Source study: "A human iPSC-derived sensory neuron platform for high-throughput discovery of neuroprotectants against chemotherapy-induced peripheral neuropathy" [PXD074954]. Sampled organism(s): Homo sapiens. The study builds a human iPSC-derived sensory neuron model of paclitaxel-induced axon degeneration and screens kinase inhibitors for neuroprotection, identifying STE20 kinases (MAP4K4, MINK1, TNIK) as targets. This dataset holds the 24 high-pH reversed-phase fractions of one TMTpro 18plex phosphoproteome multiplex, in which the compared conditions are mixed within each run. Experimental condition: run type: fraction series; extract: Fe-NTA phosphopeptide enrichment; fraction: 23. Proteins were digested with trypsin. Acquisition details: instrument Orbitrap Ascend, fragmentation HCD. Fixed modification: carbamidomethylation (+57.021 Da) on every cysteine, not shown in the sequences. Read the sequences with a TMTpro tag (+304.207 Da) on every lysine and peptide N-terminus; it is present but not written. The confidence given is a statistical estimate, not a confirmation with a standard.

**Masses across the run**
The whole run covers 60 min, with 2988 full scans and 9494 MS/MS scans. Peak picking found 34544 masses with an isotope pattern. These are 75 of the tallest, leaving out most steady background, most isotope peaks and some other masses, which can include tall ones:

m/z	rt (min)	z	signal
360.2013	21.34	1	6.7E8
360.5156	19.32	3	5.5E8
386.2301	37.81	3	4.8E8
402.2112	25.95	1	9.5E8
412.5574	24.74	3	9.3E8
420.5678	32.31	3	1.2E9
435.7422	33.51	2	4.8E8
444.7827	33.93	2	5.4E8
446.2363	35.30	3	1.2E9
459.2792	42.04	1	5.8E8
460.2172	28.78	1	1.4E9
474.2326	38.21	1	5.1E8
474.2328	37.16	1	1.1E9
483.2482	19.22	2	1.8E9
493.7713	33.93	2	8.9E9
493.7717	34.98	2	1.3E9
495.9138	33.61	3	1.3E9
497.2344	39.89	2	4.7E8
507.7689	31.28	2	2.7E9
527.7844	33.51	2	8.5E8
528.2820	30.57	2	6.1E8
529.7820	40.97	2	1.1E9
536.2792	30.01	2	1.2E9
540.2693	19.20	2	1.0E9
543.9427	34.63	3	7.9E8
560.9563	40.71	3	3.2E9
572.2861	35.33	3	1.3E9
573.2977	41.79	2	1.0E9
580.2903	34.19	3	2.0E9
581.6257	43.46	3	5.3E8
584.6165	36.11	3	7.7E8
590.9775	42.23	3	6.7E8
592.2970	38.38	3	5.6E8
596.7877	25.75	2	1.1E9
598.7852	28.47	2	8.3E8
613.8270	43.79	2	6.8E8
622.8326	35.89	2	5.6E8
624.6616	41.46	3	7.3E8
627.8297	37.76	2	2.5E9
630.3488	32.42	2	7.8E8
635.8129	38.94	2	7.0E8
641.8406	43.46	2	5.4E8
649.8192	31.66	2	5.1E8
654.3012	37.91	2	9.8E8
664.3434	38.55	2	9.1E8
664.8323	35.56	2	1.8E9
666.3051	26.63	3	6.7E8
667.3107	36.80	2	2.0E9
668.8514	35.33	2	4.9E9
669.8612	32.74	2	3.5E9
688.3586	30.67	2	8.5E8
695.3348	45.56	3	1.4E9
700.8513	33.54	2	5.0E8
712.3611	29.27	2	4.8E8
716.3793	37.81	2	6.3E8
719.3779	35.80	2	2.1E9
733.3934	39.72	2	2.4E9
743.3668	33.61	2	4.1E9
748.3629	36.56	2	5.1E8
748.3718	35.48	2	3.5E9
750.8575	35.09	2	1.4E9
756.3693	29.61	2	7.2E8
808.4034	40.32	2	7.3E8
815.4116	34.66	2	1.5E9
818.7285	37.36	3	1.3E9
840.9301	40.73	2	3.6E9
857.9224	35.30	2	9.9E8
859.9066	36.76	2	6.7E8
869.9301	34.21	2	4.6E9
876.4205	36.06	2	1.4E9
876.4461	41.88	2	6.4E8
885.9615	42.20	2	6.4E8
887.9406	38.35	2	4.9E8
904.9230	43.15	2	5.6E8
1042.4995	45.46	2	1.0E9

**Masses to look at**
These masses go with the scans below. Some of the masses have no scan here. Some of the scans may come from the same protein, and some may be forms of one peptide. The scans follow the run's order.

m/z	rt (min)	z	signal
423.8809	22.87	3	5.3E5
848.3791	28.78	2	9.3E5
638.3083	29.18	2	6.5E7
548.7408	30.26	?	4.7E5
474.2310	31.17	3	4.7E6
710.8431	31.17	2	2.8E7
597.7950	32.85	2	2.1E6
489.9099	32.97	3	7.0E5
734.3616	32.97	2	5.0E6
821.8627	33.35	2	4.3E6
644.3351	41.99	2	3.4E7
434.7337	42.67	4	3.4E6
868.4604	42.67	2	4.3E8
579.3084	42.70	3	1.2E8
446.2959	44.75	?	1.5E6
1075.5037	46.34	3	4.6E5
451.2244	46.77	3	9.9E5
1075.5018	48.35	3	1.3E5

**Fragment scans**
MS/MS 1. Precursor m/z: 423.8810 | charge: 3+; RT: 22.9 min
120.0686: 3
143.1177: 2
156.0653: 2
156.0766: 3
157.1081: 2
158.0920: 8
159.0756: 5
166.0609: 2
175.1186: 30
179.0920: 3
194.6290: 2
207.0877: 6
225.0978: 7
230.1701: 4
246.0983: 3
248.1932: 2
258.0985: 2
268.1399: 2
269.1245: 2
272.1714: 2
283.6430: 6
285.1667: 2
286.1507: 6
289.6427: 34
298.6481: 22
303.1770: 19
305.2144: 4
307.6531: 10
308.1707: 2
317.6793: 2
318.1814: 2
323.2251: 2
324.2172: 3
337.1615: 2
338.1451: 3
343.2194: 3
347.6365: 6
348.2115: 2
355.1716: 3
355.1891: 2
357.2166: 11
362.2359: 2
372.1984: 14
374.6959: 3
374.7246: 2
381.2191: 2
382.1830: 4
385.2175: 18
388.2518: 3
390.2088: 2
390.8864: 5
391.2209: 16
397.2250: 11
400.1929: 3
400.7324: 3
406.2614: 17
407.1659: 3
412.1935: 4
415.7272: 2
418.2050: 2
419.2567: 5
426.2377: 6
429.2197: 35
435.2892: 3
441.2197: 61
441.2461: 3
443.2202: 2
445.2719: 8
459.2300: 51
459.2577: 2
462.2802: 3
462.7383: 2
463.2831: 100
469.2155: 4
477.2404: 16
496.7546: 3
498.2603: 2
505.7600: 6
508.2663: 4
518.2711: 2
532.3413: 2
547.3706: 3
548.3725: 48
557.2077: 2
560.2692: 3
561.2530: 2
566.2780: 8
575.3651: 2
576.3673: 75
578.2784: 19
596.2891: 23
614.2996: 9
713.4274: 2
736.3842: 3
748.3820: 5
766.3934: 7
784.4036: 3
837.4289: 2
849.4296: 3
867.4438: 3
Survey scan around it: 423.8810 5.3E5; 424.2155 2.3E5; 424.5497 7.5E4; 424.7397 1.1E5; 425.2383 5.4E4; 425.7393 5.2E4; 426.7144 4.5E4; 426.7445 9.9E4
Matched peaks:
ion	m/z
y1-H2O	157.1081
y1-NH3	158.0920
y1	175.1186
internal HS-H2O	207.0877
internal HS	225.0978
y2-H2O	285.1667
y2-NH3	286.1507
y5-H3PO4^2	298.6481
y2	303.1770
intact tag	305.2144
internal GIH	308.1707
y5^2	347.6365
b4-H2O^2	348.2115
y6-H3PO4^2	355.1891
b4^2	357.2166
y3-H3PO4	372.1984
parent-H3PO4^3	391.2209
b5^2	400.7324
b1	406.2614
parent-NH3^3	418.2050
a2	435.2892
b2-H2O	445.2719
y4-H3PO4	459.2300
b2	463.2831
a3	548.3725
y4	557.2077
b3	576.3673
y5-H3PO4	596.2891
b4	713.4274
y7-H3PO4	766.3934
Possible sequences:
* TGIHSS(+79.97)QR	probable, 85%
* TGIHS(+79.97)SQR	unlikely, 15%

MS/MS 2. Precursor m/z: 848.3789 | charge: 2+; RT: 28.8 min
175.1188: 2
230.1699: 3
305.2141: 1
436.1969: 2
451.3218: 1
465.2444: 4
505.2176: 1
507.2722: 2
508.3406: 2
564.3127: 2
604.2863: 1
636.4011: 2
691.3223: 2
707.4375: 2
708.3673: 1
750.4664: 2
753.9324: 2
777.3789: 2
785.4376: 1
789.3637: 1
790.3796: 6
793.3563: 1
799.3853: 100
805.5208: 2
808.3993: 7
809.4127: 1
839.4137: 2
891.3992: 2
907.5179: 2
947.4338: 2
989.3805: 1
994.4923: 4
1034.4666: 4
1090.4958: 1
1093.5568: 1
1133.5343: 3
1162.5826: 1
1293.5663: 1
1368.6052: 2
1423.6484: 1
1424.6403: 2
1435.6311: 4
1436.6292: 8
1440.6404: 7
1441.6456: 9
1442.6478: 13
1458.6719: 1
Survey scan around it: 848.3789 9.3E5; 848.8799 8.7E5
Matched peaks:
ion	m/z
y1	175.1188
intact tag	305.2141
y3	436.1969
b1	465.2444
y4-H3PO4	505.2176
b2	564.3127
y5-H3PO4	604.2863
b4	708.3673
y7-H3PO4	789.3637
parent-H3PO4^2	799.3853
b5	809.4127
y9-H3PO4	947.4338
b7	994.4923
y10-H3PO4	1034.4666
b8	1093.5568
y11-H3PO4	1133.5343
b9-H3PO4	1162.5826
b11-H3PO4	1423.6484
b11-H3PO4+i	1424.6403
Possible sequences:
* CVSGTGQVS(+79.97)TCR	confident, 98%

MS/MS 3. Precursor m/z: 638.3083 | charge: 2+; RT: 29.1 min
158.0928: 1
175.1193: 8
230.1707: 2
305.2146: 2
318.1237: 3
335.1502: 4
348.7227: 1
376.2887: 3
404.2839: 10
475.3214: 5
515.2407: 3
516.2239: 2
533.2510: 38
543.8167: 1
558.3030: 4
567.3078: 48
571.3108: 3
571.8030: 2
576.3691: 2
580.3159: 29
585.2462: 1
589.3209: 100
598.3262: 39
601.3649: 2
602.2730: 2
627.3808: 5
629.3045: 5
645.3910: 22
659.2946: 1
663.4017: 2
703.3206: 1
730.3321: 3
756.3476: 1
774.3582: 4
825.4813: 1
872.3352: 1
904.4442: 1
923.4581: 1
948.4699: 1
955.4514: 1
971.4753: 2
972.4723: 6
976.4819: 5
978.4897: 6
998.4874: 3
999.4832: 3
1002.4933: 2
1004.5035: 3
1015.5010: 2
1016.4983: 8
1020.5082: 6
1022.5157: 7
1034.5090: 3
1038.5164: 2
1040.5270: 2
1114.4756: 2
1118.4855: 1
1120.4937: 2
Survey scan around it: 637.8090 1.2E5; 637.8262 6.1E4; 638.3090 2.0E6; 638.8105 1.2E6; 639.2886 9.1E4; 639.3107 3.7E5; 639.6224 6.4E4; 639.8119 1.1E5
Matched peaks:
ion	m/z
y1-NH3	158.0928
y1	175.1193
intact tag	305.2146
y2-NH3	318.1237
y2	335.1502
a1	376.2887
b1	404.2839
b2	475.3214
y4-H2O	515.2407
y4-NH3	516.2239
y4	533.2510
b3	576.3691
parent-H3PO4^2	589.3209
y5-H3PO4	602.2730
parent-H2O^2	629.3045
b4-H3PO4	645.3910
y6-H3PO4	703.3206
y7-H3PO4	774.3582
y7	872.3352
b6-H2O	923.4581
Possible sequences:
* VATS(+79.97)PTCR	confident, 99%

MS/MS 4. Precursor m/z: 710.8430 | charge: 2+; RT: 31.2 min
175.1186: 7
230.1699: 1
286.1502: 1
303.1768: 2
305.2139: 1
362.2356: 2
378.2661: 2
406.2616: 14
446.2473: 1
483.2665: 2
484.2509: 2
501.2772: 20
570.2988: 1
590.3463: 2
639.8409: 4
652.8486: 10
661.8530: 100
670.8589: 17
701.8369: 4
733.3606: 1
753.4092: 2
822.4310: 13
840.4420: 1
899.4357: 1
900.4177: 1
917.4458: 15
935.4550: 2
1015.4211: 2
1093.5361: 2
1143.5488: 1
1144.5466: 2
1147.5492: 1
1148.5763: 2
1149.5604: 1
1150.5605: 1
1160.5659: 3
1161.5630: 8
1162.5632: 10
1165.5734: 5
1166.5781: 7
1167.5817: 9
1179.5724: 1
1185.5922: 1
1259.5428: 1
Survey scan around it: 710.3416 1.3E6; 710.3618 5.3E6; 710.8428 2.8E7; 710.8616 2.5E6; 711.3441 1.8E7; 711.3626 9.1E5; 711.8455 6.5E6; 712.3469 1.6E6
Matched peaks:
ion	m/z
y1	175.1186
y2-NH3	286.1502
y2	303.1768
intact tag	305.2139
a1	378.2661
b1	406.2616
y4-H2O	483.2665
y4-NH3	484.2509
y4	501.2772
y5-H3PO4	570.2988
b3	590.3463
parent-H3PO4^2	661.8530
parent-H2O^2	701.8369
y6-H3PO4	733.3606
b4	753.4092
b5-H3PO4	822.4310
y8-H3PO4	917.4458
y8	1015.4211
Possible sequences:
* TPSYS(+79.97)PTQR	confident, 99%

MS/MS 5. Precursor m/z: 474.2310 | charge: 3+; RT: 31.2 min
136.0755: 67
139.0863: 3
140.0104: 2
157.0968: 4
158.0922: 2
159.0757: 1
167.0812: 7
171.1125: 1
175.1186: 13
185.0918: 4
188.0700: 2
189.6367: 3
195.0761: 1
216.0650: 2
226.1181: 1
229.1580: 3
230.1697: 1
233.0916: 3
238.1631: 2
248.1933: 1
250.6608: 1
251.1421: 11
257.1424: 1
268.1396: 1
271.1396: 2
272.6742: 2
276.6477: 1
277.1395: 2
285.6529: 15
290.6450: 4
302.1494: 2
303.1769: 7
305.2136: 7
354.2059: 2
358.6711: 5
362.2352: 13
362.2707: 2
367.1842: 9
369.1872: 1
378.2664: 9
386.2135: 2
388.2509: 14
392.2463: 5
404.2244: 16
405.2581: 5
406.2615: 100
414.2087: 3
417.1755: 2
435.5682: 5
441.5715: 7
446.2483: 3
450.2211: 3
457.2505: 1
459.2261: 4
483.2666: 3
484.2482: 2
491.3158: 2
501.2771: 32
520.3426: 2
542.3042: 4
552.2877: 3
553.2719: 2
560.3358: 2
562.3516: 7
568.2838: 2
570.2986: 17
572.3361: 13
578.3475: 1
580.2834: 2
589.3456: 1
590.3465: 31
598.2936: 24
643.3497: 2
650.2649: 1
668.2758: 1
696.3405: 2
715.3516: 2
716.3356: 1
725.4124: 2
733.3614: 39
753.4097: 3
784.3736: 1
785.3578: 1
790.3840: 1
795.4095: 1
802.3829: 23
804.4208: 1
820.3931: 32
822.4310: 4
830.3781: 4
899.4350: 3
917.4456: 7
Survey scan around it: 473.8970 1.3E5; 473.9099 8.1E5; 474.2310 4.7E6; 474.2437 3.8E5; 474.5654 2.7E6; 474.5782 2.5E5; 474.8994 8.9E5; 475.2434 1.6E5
Same neutral mass as scan 4, in a different charge state and at about the same time. The peaks in common include scan 4's b1, b3, b4, y1, y2 and y4.
Matched peaks:
ion	m/z
immonium Y	136.0755
internal PS-CO	157.0968
y1-NH3	158.0922
internal PS-H2O	167.0812
y1	175.1186
internal PS	185.0918
y4^2	251.1421
y5-H3PO4^2	285.6529
y2	303.1769
intact tag	305.2136
y6-H3PO4^2	367.1842
a1	378.2664
y3-H2O	386.2135
y3	404.2244
b1	406.2615
parent-H3PO4^3	441.5715
y8-H3PO4^2	459.2261
y4-H2O	483.2666
y4-NH3	484.2482
y4	501.2771
a3	562.3516
y5-H3PO4	570.2986
b3-H2O	572.3361
b3	590.3465
y5-H2O	650.2649
y5	668.2758
a4	725.4124
y6-H3PO4	733.3614
b4	753.4097
y7-H3PO4	820.3931
b5-H3PO4	822.4310
y8-H3PO4	917.4456
Possible sequences:
* TPSYS(+79.97)PTQR	confident, 99%

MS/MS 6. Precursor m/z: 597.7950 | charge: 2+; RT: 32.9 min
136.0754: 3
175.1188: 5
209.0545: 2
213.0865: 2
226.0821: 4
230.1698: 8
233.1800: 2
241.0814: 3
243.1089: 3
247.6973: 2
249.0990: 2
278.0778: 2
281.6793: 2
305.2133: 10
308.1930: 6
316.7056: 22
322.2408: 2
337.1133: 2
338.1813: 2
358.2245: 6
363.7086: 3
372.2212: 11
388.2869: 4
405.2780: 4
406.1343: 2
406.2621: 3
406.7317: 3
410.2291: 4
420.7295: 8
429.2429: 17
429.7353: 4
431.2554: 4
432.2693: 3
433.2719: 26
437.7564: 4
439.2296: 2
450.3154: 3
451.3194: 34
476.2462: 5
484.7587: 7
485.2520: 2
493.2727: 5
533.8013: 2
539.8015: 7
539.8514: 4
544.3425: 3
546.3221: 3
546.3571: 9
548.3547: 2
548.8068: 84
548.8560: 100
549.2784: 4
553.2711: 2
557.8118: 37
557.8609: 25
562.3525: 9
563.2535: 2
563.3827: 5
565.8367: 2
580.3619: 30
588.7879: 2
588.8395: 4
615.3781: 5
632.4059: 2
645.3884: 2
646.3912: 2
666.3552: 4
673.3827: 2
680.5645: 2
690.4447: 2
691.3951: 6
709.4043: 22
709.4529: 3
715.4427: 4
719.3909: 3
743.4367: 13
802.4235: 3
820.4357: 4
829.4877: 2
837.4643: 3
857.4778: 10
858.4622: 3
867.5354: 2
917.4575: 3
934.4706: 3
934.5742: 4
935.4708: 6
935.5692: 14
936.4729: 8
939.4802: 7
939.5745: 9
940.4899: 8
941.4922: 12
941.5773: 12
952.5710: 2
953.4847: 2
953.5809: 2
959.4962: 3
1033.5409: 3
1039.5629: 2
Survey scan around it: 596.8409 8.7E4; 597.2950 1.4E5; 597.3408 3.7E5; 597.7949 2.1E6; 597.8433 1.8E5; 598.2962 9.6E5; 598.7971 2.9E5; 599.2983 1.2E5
Matched peaks:
ion	m/z
immonium Y	136.0754
y1	175.1188
intact tag	305.2133
y2	338.1813
b2-H3PO4	431.2554
y3	439.2296
b3-H3PO4	544.3425
parent-H3PO4^2	548.8068
y4	553.2711
parent-H2O^2	588.7879
y5	666.3552
Possible sequences:
* GS(+79.97)LNTYR	likely, 75%
* other	unlikely, 25%

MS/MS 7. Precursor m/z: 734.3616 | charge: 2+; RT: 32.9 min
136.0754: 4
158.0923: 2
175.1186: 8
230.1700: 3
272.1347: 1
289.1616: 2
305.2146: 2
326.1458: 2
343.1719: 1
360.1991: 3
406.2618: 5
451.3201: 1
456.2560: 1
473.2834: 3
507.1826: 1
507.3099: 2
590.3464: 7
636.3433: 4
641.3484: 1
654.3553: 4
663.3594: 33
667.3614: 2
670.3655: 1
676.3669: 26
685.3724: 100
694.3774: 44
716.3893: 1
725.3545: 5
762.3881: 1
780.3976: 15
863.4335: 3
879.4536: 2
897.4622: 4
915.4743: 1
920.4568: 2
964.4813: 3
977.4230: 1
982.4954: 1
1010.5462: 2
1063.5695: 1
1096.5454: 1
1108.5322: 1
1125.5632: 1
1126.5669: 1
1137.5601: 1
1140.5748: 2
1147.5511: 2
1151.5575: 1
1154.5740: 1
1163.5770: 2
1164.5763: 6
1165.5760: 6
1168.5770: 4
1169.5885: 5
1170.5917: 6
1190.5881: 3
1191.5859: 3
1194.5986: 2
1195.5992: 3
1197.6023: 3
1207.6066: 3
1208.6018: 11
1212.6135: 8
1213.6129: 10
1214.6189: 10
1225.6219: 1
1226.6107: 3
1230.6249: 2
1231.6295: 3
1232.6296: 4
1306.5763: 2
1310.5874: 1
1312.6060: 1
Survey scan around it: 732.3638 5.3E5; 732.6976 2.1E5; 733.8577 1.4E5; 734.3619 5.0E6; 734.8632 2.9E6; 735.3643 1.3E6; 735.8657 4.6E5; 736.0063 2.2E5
Matched peaks:
ion	m/z
immonium Y	136.0754
y1-NH3	158.0923
y1	175.1186
y2-NH3	272.1347
y2	289.1616
intact tag	305.2146
y3-NH3	343.1719
y3	360.1991
b1	406.2618
y4-NH3	456.2560
y4	473.2834
b2	507.3099
b3-H3PO4	590.3464
y5	636.3433
parent-H3PO4^2	685.3724
parent-H2O^2	725.3545
y7-H2O	762.3881
y7	780.3976
y8-H3PO4	863.4335
b6-H3PO4	897.4622
y9-H3PO4	964.4813
b6-H2O	977.4230
b7-H3PO4	1010.5462
b7	1108.5322
Possible sequences:
* TTT(+79.97)GSYIANR	probable, 95%

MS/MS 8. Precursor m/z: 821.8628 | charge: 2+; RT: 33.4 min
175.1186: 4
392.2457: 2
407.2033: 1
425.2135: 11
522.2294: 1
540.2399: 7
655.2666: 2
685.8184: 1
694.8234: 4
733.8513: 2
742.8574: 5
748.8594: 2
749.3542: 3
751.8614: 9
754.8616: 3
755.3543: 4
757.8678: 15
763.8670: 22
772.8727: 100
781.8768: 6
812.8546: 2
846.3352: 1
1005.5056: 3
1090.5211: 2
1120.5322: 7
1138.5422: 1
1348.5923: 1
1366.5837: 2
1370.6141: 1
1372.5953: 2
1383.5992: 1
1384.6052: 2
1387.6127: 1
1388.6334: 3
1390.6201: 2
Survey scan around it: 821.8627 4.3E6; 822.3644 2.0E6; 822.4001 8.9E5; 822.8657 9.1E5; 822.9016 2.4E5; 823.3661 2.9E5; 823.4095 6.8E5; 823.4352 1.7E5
Matched peaks:
ion	m/z
y1	175.1186
b1	392.2457
y3-H2O	407.2033
y3	425.2135
y4-H2O	522.2294
y4	540.2399
y5	655.2666
b9-H3PO4^2	685.8184
parent-H3PO4^2	772.8727
parent-H2O^2	812.8546
b6-H3PO4	1005.5056
b7-H3PO4	1120.5322
Possible sequences:
* SWS(+79.97)SRDDYSR	possible, 50%
* SWSS(+79.97)RDDYSR	possible, 45%

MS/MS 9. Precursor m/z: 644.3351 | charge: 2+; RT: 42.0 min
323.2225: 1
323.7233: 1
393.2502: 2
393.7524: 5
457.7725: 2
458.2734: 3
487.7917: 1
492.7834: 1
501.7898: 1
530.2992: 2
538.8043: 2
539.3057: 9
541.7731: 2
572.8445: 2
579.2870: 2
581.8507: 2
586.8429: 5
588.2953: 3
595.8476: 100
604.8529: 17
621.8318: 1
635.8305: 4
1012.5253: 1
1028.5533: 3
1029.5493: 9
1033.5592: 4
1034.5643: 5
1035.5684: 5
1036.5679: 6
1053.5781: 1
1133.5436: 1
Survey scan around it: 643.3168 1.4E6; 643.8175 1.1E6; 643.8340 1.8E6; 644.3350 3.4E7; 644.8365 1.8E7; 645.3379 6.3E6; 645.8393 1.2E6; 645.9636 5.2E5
Matched peaks:
ion	m/z
b5-H3PO4^2	393.2502
b6-H3PO4^2	457.7725
b7-NH3^2	541.7731
parent-NH3^2	635.8305
b6	1012.5253
Possible sequences:
* ALRAS(+79.97)ESGI	probable, 90%

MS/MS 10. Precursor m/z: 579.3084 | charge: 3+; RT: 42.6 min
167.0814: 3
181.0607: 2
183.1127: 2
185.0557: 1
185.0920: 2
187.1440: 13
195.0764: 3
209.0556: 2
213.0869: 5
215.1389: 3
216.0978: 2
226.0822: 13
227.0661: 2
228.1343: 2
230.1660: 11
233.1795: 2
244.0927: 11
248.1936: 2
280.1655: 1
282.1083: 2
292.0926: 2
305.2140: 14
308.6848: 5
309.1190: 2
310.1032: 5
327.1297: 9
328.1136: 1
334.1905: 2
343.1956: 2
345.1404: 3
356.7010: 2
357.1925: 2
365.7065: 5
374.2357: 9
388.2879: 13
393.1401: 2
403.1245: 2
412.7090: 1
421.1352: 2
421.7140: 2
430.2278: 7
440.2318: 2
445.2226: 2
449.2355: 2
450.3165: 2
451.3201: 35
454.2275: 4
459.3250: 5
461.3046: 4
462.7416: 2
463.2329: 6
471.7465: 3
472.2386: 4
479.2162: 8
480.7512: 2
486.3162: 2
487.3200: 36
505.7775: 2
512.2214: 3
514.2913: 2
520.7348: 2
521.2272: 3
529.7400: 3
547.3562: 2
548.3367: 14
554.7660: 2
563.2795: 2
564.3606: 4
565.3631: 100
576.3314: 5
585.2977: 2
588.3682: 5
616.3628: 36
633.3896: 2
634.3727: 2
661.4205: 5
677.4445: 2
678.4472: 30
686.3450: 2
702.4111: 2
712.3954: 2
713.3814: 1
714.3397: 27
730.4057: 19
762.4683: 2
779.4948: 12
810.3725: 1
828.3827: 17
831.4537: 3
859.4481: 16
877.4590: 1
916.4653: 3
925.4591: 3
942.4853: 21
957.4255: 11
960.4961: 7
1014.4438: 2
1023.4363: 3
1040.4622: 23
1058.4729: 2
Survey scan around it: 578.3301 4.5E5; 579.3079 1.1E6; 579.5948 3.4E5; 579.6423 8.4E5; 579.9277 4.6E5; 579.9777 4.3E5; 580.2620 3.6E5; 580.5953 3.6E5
Matched peaks:
ion	m/z
internal TL-CO	187.1440
internal TL	215.1389
internal EN-CO	216.0978
internal EN-H2O	226.0822
internal LN	228.1343
internal EN	244.0927
intact tag	305.2140
internal NET-H2O	327.1297
internal NET	345.1404
y1	451.3201
b2-H3PO4	487.3200
y2-H2O	547.3562
y2-NH3	548.3367
y2	565.3631
b2	585.2977
b3-H3PO4	616.3628
y3-NH3	661.4205
y3	678.4472
a3	686.3450
b3	714.3397
b4-H3PO4	730.4057
y4-NH3	762.4683
y4	779.4948
b4-H2O	810.3725
b4	828.3827
b5-H3PO4	859.4481
b5	957.4255
b6-H3PO4	960.4961
b6-H2O	1040.4622
b6	1058.4729
Possible sequences:
* S(+79.97)LENETLNK	confident, 99%

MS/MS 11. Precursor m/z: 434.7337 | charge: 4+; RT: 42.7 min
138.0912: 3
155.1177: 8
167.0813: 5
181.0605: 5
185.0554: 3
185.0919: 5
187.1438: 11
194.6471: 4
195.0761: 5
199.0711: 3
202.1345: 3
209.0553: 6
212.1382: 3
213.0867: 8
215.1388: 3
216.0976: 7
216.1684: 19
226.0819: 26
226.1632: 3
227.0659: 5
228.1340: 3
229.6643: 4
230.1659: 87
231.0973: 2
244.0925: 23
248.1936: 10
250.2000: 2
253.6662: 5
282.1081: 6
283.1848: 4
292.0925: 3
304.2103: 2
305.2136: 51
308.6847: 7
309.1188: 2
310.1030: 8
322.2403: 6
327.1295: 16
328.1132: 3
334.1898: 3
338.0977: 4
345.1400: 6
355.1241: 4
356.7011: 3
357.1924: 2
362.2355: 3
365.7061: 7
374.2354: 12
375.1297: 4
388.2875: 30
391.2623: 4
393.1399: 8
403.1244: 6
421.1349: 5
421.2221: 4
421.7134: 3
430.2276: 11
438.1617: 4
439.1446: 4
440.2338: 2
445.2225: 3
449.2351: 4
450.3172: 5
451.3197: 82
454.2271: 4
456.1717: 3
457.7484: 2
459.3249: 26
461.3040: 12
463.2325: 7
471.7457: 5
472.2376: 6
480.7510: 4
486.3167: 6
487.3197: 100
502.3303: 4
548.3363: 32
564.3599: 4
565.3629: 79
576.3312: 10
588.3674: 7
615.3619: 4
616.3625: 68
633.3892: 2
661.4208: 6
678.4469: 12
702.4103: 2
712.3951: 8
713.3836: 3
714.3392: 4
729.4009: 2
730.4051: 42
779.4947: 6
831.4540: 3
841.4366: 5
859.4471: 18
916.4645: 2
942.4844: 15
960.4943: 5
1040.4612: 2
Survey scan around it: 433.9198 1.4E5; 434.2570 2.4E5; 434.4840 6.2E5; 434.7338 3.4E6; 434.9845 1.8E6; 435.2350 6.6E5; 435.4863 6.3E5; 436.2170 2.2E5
Same neutral mass as scan 10, at another charge and at about the same time. The peaks in common include scan 10's b3, y1, y2, y3 and y4.
Matched peaks:
ion	m/z
internal TL-CO	187.1438
internal ET-H2O	213.0867
internal TL	215.1388
internal EN-CO	216.0976
internal EN-H2O	226.0819
y1^2	226.1632
internal LN	228.1340
internal ET	231.0973
internal EN	244.0925
y2^2	283.1848
intact tag	305.2136
internal NET-H2O	327.1295
internal NET	345.1400
parent-H2O^4	430.2276
y1	451.3197
b2-H3PO4	487.3197
y2-NH3	548.3363
y2	565.3629
b3-H3PO4	616.3625
y3-NH3	661.4208
y3	678.4469
b3	714.3392
b4-H3PO4	730.4051
y4	779.4947
b5-H3PO4	859.4471
b6-H3PO4	960.4943
b6-H2O	1040.4612
Possible sequences:
* S(+79.97)LENETLNK	confident, 99%

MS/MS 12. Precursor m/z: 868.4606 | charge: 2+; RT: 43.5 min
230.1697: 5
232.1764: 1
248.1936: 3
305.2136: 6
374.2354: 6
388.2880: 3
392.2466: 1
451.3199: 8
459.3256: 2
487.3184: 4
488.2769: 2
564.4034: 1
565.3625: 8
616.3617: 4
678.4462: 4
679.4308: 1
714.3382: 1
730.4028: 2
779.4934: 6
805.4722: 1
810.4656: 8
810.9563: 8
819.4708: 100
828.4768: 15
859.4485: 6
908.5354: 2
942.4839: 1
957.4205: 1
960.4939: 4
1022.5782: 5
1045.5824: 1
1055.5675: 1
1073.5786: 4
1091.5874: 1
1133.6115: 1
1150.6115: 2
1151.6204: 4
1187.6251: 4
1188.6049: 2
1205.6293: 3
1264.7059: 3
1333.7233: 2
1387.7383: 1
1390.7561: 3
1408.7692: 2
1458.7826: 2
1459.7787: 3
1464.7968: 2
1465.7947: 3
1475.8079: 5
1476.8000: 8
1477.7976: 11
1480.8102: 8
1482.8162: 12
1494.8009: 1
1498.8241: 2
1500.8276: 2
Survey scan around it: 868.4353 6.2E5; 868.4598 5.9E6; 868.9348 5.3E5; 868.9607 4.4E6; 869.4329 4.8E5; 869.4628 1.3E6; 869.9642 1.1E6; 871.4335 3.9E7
Same neutral mass as scan 11, in a different charge state. The peaks in common include that scan's b3, y1, y2, y3 and y4.
Matched peaks:
ion	m/z
intact tag	305.2136
y1	451.3199
b2-H3PO4	487.3184
y2	565.3625
b3-H3PO4	616.3617
y3	678.4462
b3	714.3382
b4-H3PO4	730.4028
y4	779.4934
parent-H3PO4^2	819.4708
parent-H2O^2	859.4485
y5	908.5354
b5	957.4205
b6-H3PO4	960.4939
y6	1022.5782
b7-H3PO4	1073.5786
y7-H2O	1133.6115
y7	1151.6204
b8-H3PO4	1187.6251
y8	1264.7059
Possible sequences:
* S(+79.97)LENETLNK	confident, 99%

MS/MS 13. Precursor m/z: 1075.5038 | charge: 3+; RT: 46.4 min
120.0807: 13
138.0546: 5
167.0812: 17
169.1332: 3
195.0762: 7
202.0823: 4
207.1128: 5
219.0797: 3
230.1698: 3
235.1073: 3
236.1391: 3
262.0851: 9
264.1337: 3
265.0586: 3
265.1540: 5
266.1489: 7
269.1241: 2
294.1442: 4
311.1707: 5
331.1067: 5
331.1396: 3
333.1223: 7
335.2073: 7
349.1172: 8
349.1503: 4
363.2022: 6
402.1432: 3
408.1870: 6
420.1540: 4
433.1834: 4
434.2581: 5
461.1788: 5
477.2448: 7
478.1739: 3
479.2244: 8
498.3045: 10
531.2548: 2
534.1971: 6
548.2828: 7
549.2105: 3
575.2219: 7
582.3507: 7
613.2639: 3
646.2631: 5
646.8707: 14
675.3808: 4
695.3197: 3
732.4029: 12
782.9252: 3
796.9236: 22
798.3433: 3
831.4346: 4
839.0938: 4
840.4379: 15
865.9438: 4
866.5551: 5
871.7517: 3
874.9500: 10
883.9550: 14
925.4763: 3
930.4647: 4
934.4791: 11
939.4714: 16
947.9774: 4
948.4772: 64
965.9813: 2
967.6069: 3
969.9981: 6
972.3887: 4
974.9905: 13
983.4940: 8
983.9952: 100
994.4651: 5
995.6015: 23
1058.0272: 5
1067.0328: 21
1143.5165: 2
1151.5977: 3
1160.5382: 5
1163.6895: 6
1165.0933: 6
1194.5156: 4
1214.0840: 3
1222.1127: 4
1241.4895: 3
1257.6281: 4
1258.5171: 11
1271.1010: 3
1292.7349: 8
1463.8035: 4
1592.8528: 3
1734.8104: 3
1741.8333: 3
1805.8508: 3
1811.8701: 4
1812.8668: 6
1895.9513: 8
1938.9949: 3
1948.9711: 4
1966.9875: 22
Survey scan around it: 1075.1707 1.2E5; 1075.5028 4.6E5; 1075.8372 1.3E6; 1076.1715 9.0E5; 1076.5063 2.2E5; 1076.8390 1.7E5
Matched peaks:
ion	m/z
immonium F	120.0807
internal NS	202.0823
internal SF-CO	207.1128
internal AM(+15.99)	219.0797
internal SF	235.1073
internal M(+15.99)N	262.0851
internal PS(+79.97)	265.0586
y2	265.1540
internal PVN	311.1707
internal M(+15.99)NS-H2O	331.1067
internal NSF-H2O	331.1396
internal NAM(+15.99)	333.1223
internal M(+15.99)NS	349.1172
internal NSF	349.1503
internal AM(+15.99)NS	420.1540
b1	434.2581
internal PS(+79.97)PV	461.1788
b3^2	498.3045
internal PS(+79.97)PVN	575.2219
b5^2	582.3507
y5	613.2639
internal PS(+79.97)PVNA	646.2631
b6^2	646.8707
b7^2	675.3808
b8^2	732.4029
b9^2	796.9236
y7	798.3433
b10-H2O^2	831.4346
b10^2	840.4379
b2	866.5551
b11-H2O^2	874.9500
b11^2	883.9550
y9-CH4SO	930.4647
b12-H2O^2	939.4714
b12^2	948.4772
a3	967.6069
b13-H2O^2	974.9905
b13^2	983.9952
y9	994.4651
b3	995.6015
b15-H3PO4^2	1067.0328
y11-H3PO4	1160.5382
b5	1163.6895
b17-H3PO4^2	1165.0933
y11-CH4SO	1194.5156
b17^2	1214.0840
b18-H3PO4^2	1222.1127
y11-NH3	1241.4895
b19-H3PO4^2	1257.6281
y11	1258.5171
b18^2	1271.1010
b6	1292.7349
b8	1463.8035
b9	1592.8528
b12	1895.9513
a13	1938.9949
b13-H2O	1948.9711
b13	1966.9875
Possible sequences:
* EKEPAEGNESSEAPS(+79.97)PVNAM(+15.99)NSFV	confident, 99%

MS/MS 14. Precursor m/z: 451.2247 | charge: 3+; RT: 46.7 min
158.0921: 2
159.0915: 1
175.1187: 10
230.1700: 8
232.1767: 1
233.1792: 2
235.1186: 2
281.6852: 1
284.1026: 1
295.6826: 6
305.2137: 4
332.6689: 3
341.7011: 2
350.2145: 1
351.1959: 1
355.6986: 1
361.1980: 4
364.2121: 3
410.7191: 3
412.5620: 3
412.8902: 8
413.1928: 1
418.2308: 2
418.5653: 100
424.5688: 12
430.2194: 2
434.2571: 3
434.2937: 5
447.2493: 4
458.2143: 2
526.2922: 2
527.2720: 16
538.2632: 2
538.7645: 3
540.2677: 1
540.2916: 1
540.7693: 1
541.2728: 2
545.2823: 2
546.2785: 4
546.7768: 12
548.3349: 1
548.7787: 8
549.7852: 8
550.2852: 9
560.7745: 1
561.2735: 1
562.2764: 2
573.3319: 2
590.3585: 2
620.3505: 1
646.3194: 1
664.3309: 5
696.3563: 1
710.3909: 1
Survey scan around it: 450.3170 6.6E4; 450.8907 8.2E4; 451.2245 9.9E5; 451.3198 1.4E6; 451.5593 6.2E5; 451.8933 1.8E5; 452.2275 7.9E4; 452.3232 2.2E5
Matched peaks:
ion	m/z
y1-NH3	158.0921
immonium W	159.0915
y1	175.1187
internal HP	235.1186
b2^2	295.6826
intact tag	305.2137
y5-H3PO4^2	332.6689
b3-NH3^2	355.6986
y2	361.1980
b3^2	364.2121
y6-H3PO4^2	410.7191
parent-H3PO4^3	418.5653
y3-H3PO4	430.2194
b1	434.2571
b5-H3PO4^2	447.2493
y4-H3PO4	527.2720
b6-H3PO4^2	540.2916
b2-NH3	573.3319
b2	590.3585
y5-H3PO4	664.3309
b3-NH3	710.3909
Possible sequences:
* ERHPS(+79.97)WR	confident, 99%

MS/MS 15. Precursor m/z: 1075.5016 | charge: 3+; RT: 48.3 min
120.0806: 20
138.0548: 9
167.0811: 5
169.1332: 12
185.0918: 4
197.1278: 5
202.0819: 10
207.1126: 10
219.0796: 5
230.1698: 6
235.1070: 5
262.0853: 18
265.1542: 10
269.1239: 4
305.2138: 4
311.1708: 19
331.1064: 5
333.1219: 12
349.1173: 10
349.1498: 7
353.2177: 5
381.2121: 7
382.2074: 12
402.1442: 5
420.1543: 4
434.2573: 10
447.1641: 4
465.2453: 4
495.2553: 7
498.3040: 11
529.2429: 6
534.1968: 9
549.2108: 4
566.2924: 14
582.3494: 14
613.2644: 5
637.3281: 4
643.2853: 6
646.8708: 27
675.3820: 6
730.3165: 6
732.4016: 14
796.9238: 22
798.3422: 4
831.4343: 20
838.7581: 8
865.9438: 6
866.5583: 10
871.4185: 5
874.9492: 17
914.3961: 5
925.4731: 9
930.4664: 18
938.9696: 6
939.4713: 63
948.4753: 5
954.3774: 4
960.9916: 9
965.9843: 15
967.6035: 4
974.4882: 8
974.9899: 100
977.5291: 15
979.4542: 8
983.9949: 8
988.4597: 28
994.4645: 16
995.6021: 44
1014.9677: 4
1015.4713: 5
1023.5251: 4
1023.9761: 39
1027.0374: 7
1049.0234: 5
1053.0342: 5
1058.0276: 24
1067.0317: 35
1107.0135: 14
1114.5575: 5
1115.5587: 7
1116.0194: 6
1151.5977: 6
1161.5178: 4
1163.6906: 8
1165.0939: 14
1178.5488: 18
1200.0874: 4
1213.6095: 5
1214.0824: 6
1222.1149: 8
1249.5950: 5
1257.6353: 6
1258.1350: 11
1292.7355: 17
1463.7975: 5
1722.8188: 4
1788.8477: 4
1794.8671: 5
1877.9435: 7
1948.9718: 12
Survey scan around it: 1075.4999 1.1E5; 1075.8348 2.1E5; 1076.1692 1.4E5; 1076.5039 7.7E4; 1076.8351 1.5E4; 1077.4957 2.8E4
Same precursor as scan 13, but 2 min later. A modification may sit on another residue here, which would move the fragments between the two sites. Shared peaks include that scan's b8, b8^2, b9^2, b17^2, y2, y5, y7 and y9.
Matched peaks:
ion	m/z
immonium F	120.0806
internal PS-H2O	167.0811
internal PV-CO	169.1332
internal PS	185.0918
internal PV	197.1278
internal NS	202.0819
internal SF-CO	207.1126
internal AM(+15.99)	219.0796
internal SF	235.1070
internal M(+15.99)N	262.0853
y2	265.1542
intact tag	305.2138
internal PVN	311.1708
internal M(+15.99)NS-H2O	331.1064
internal NAM(+15.99)	333.1219
internal M(+15.99)NS	349.1173
internal NSF	349.1498
internal PSPV	381.2121
internal PVNA	382.2074
internal AM(+15.99)NS	420.1543
b1	434.2573
internal NAM(+15.99)N	447.1641
internal PSPVN	495.2553
b3^2	498.3040
internal PVNAM(+15.99)	529.2429
internal PSPVNA	566.2924
b5^2	582.3494
y5	613.2644
internal PVNAM(+15.99)N	643.2853
b6^2	646.8708
b7^2	675.3820
b8^2	732.4016
b9^2	796.9238
y7	798.3422
b10-H3PO4^2	831.4343
b2	866.5583
b10-H2O^2	871.4185
b11-H3PO4^2	874.9492
y9-CH4SO	930.4664
b12-H3PO4^2	939.4713
a3	967.6035
b13-H3PO4^2	974.9899
b12-H2O^2	979.4542
b12^2	988.4597
y9	994.4645
b3	995.6021
b13-H2O^2	1014.9677
b13-NH3^2	1015.4713
b14-H3PO4^2	1023.5251
b13^2	1023.9761
b15-H3PO4^2	1067.0317
b15-H2O^2	1107.0135
y11-CH4SO	1114.5575
b16-H3PO4^2	1115.5587
b15^2	1116.0194
y11-NH3	1161.5178
b5	1163.6906
b17-H3PO4^2	1165.0939
y11	1178.5488
b17^2	1214.0824
b18-H3PO4^2	1222.1149
y12	1249.5950
b19-H3PO4^2	1257.6353
b19-H3PO4^2+i	1258.1350
b6	1292.7355
b8	1463.7975
b12-H3PO4	1877.9435
b13-H3PO4	1948.9718
Possible sequences:
* EKEPAEGNES(+79.97)SEAPSPVNAM(+15.99)NSFV	probable, 95%

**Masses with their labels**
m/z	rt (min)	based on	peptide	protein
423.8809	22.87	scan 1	TGIHSS(+79.97)QR (site uncertain)	KMT2A
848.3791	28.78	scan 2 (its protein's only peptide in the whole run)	CVSGTGQVS(+79.97)TCR	CIBAR1 (rests on one peptide)
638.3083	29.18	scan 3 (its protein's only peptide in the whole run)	VATS(+79.97)PTCR	INTU (rests on one peptide)
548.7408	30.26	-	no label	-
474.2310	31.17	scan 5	TPSYS(+79.97)PTQR	KMT2A
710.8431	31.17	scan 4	TPSYS(+79.97)PTQR	KMT2A
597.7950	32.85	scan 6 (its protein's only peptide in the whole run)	GS(+79.97)LNTYR (uncertain)	GTF2A2, if the peptide is right (rests on one peptide)
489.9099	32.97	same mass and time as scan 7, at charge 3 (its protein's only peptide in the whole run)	TTT(+79.97)GSYIANR	PSMB6 (rests on one peptide)
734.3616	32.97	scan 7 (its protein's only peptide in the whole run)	TTT(+79.97)GSYIANR	PSMB6 (rests on one peptide)
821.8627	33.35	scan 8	SWS(+79.97)SRDDYSR (site uncertain)	EIF4B
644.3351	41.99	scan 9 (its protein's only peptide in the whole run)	ALRAS(+79.97)ESGI	ADGRE5 (rests on one peptide)
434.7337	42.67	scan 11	S(+79.97)LENETLNK	EIF4B
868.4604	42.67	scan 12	S(+79.97)LENETLNK	EIF4B
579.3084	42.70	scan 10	S(+79.97)LENETLNK	EIF4B
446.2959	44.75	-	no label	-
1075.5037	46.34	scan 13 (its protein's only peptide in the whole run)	EKEPAEGNESSEAPS(+79.97)PVNAM(+15.99)NSFV	NRCAM (rests on one peptide)
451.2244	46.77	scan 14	ERHPS(+79.97)WR	EIF4B
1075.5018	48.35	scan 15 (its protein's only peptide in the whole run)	EKEPAEGNES(+79.97)SEAPSPVNAM(+15.99)NSFV	NRCAM (rests on one peptide)

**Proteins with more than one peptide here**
- Scans 1, 4 and 5: 2 peptides of Histone-lysine N-methyltransferase 2A (KMT2A, Q03164). These scans cover residues 2147-2155 and 3463-3470 of its 3969 residues.
- Scans 8, 10, 11, 12 and 14: 3 peptides of Eukaryotic translation initiation factor 4B (EIF4B, P23588). These scans cover residues 309-318, 402-408 and 445-453 of its 611 residues.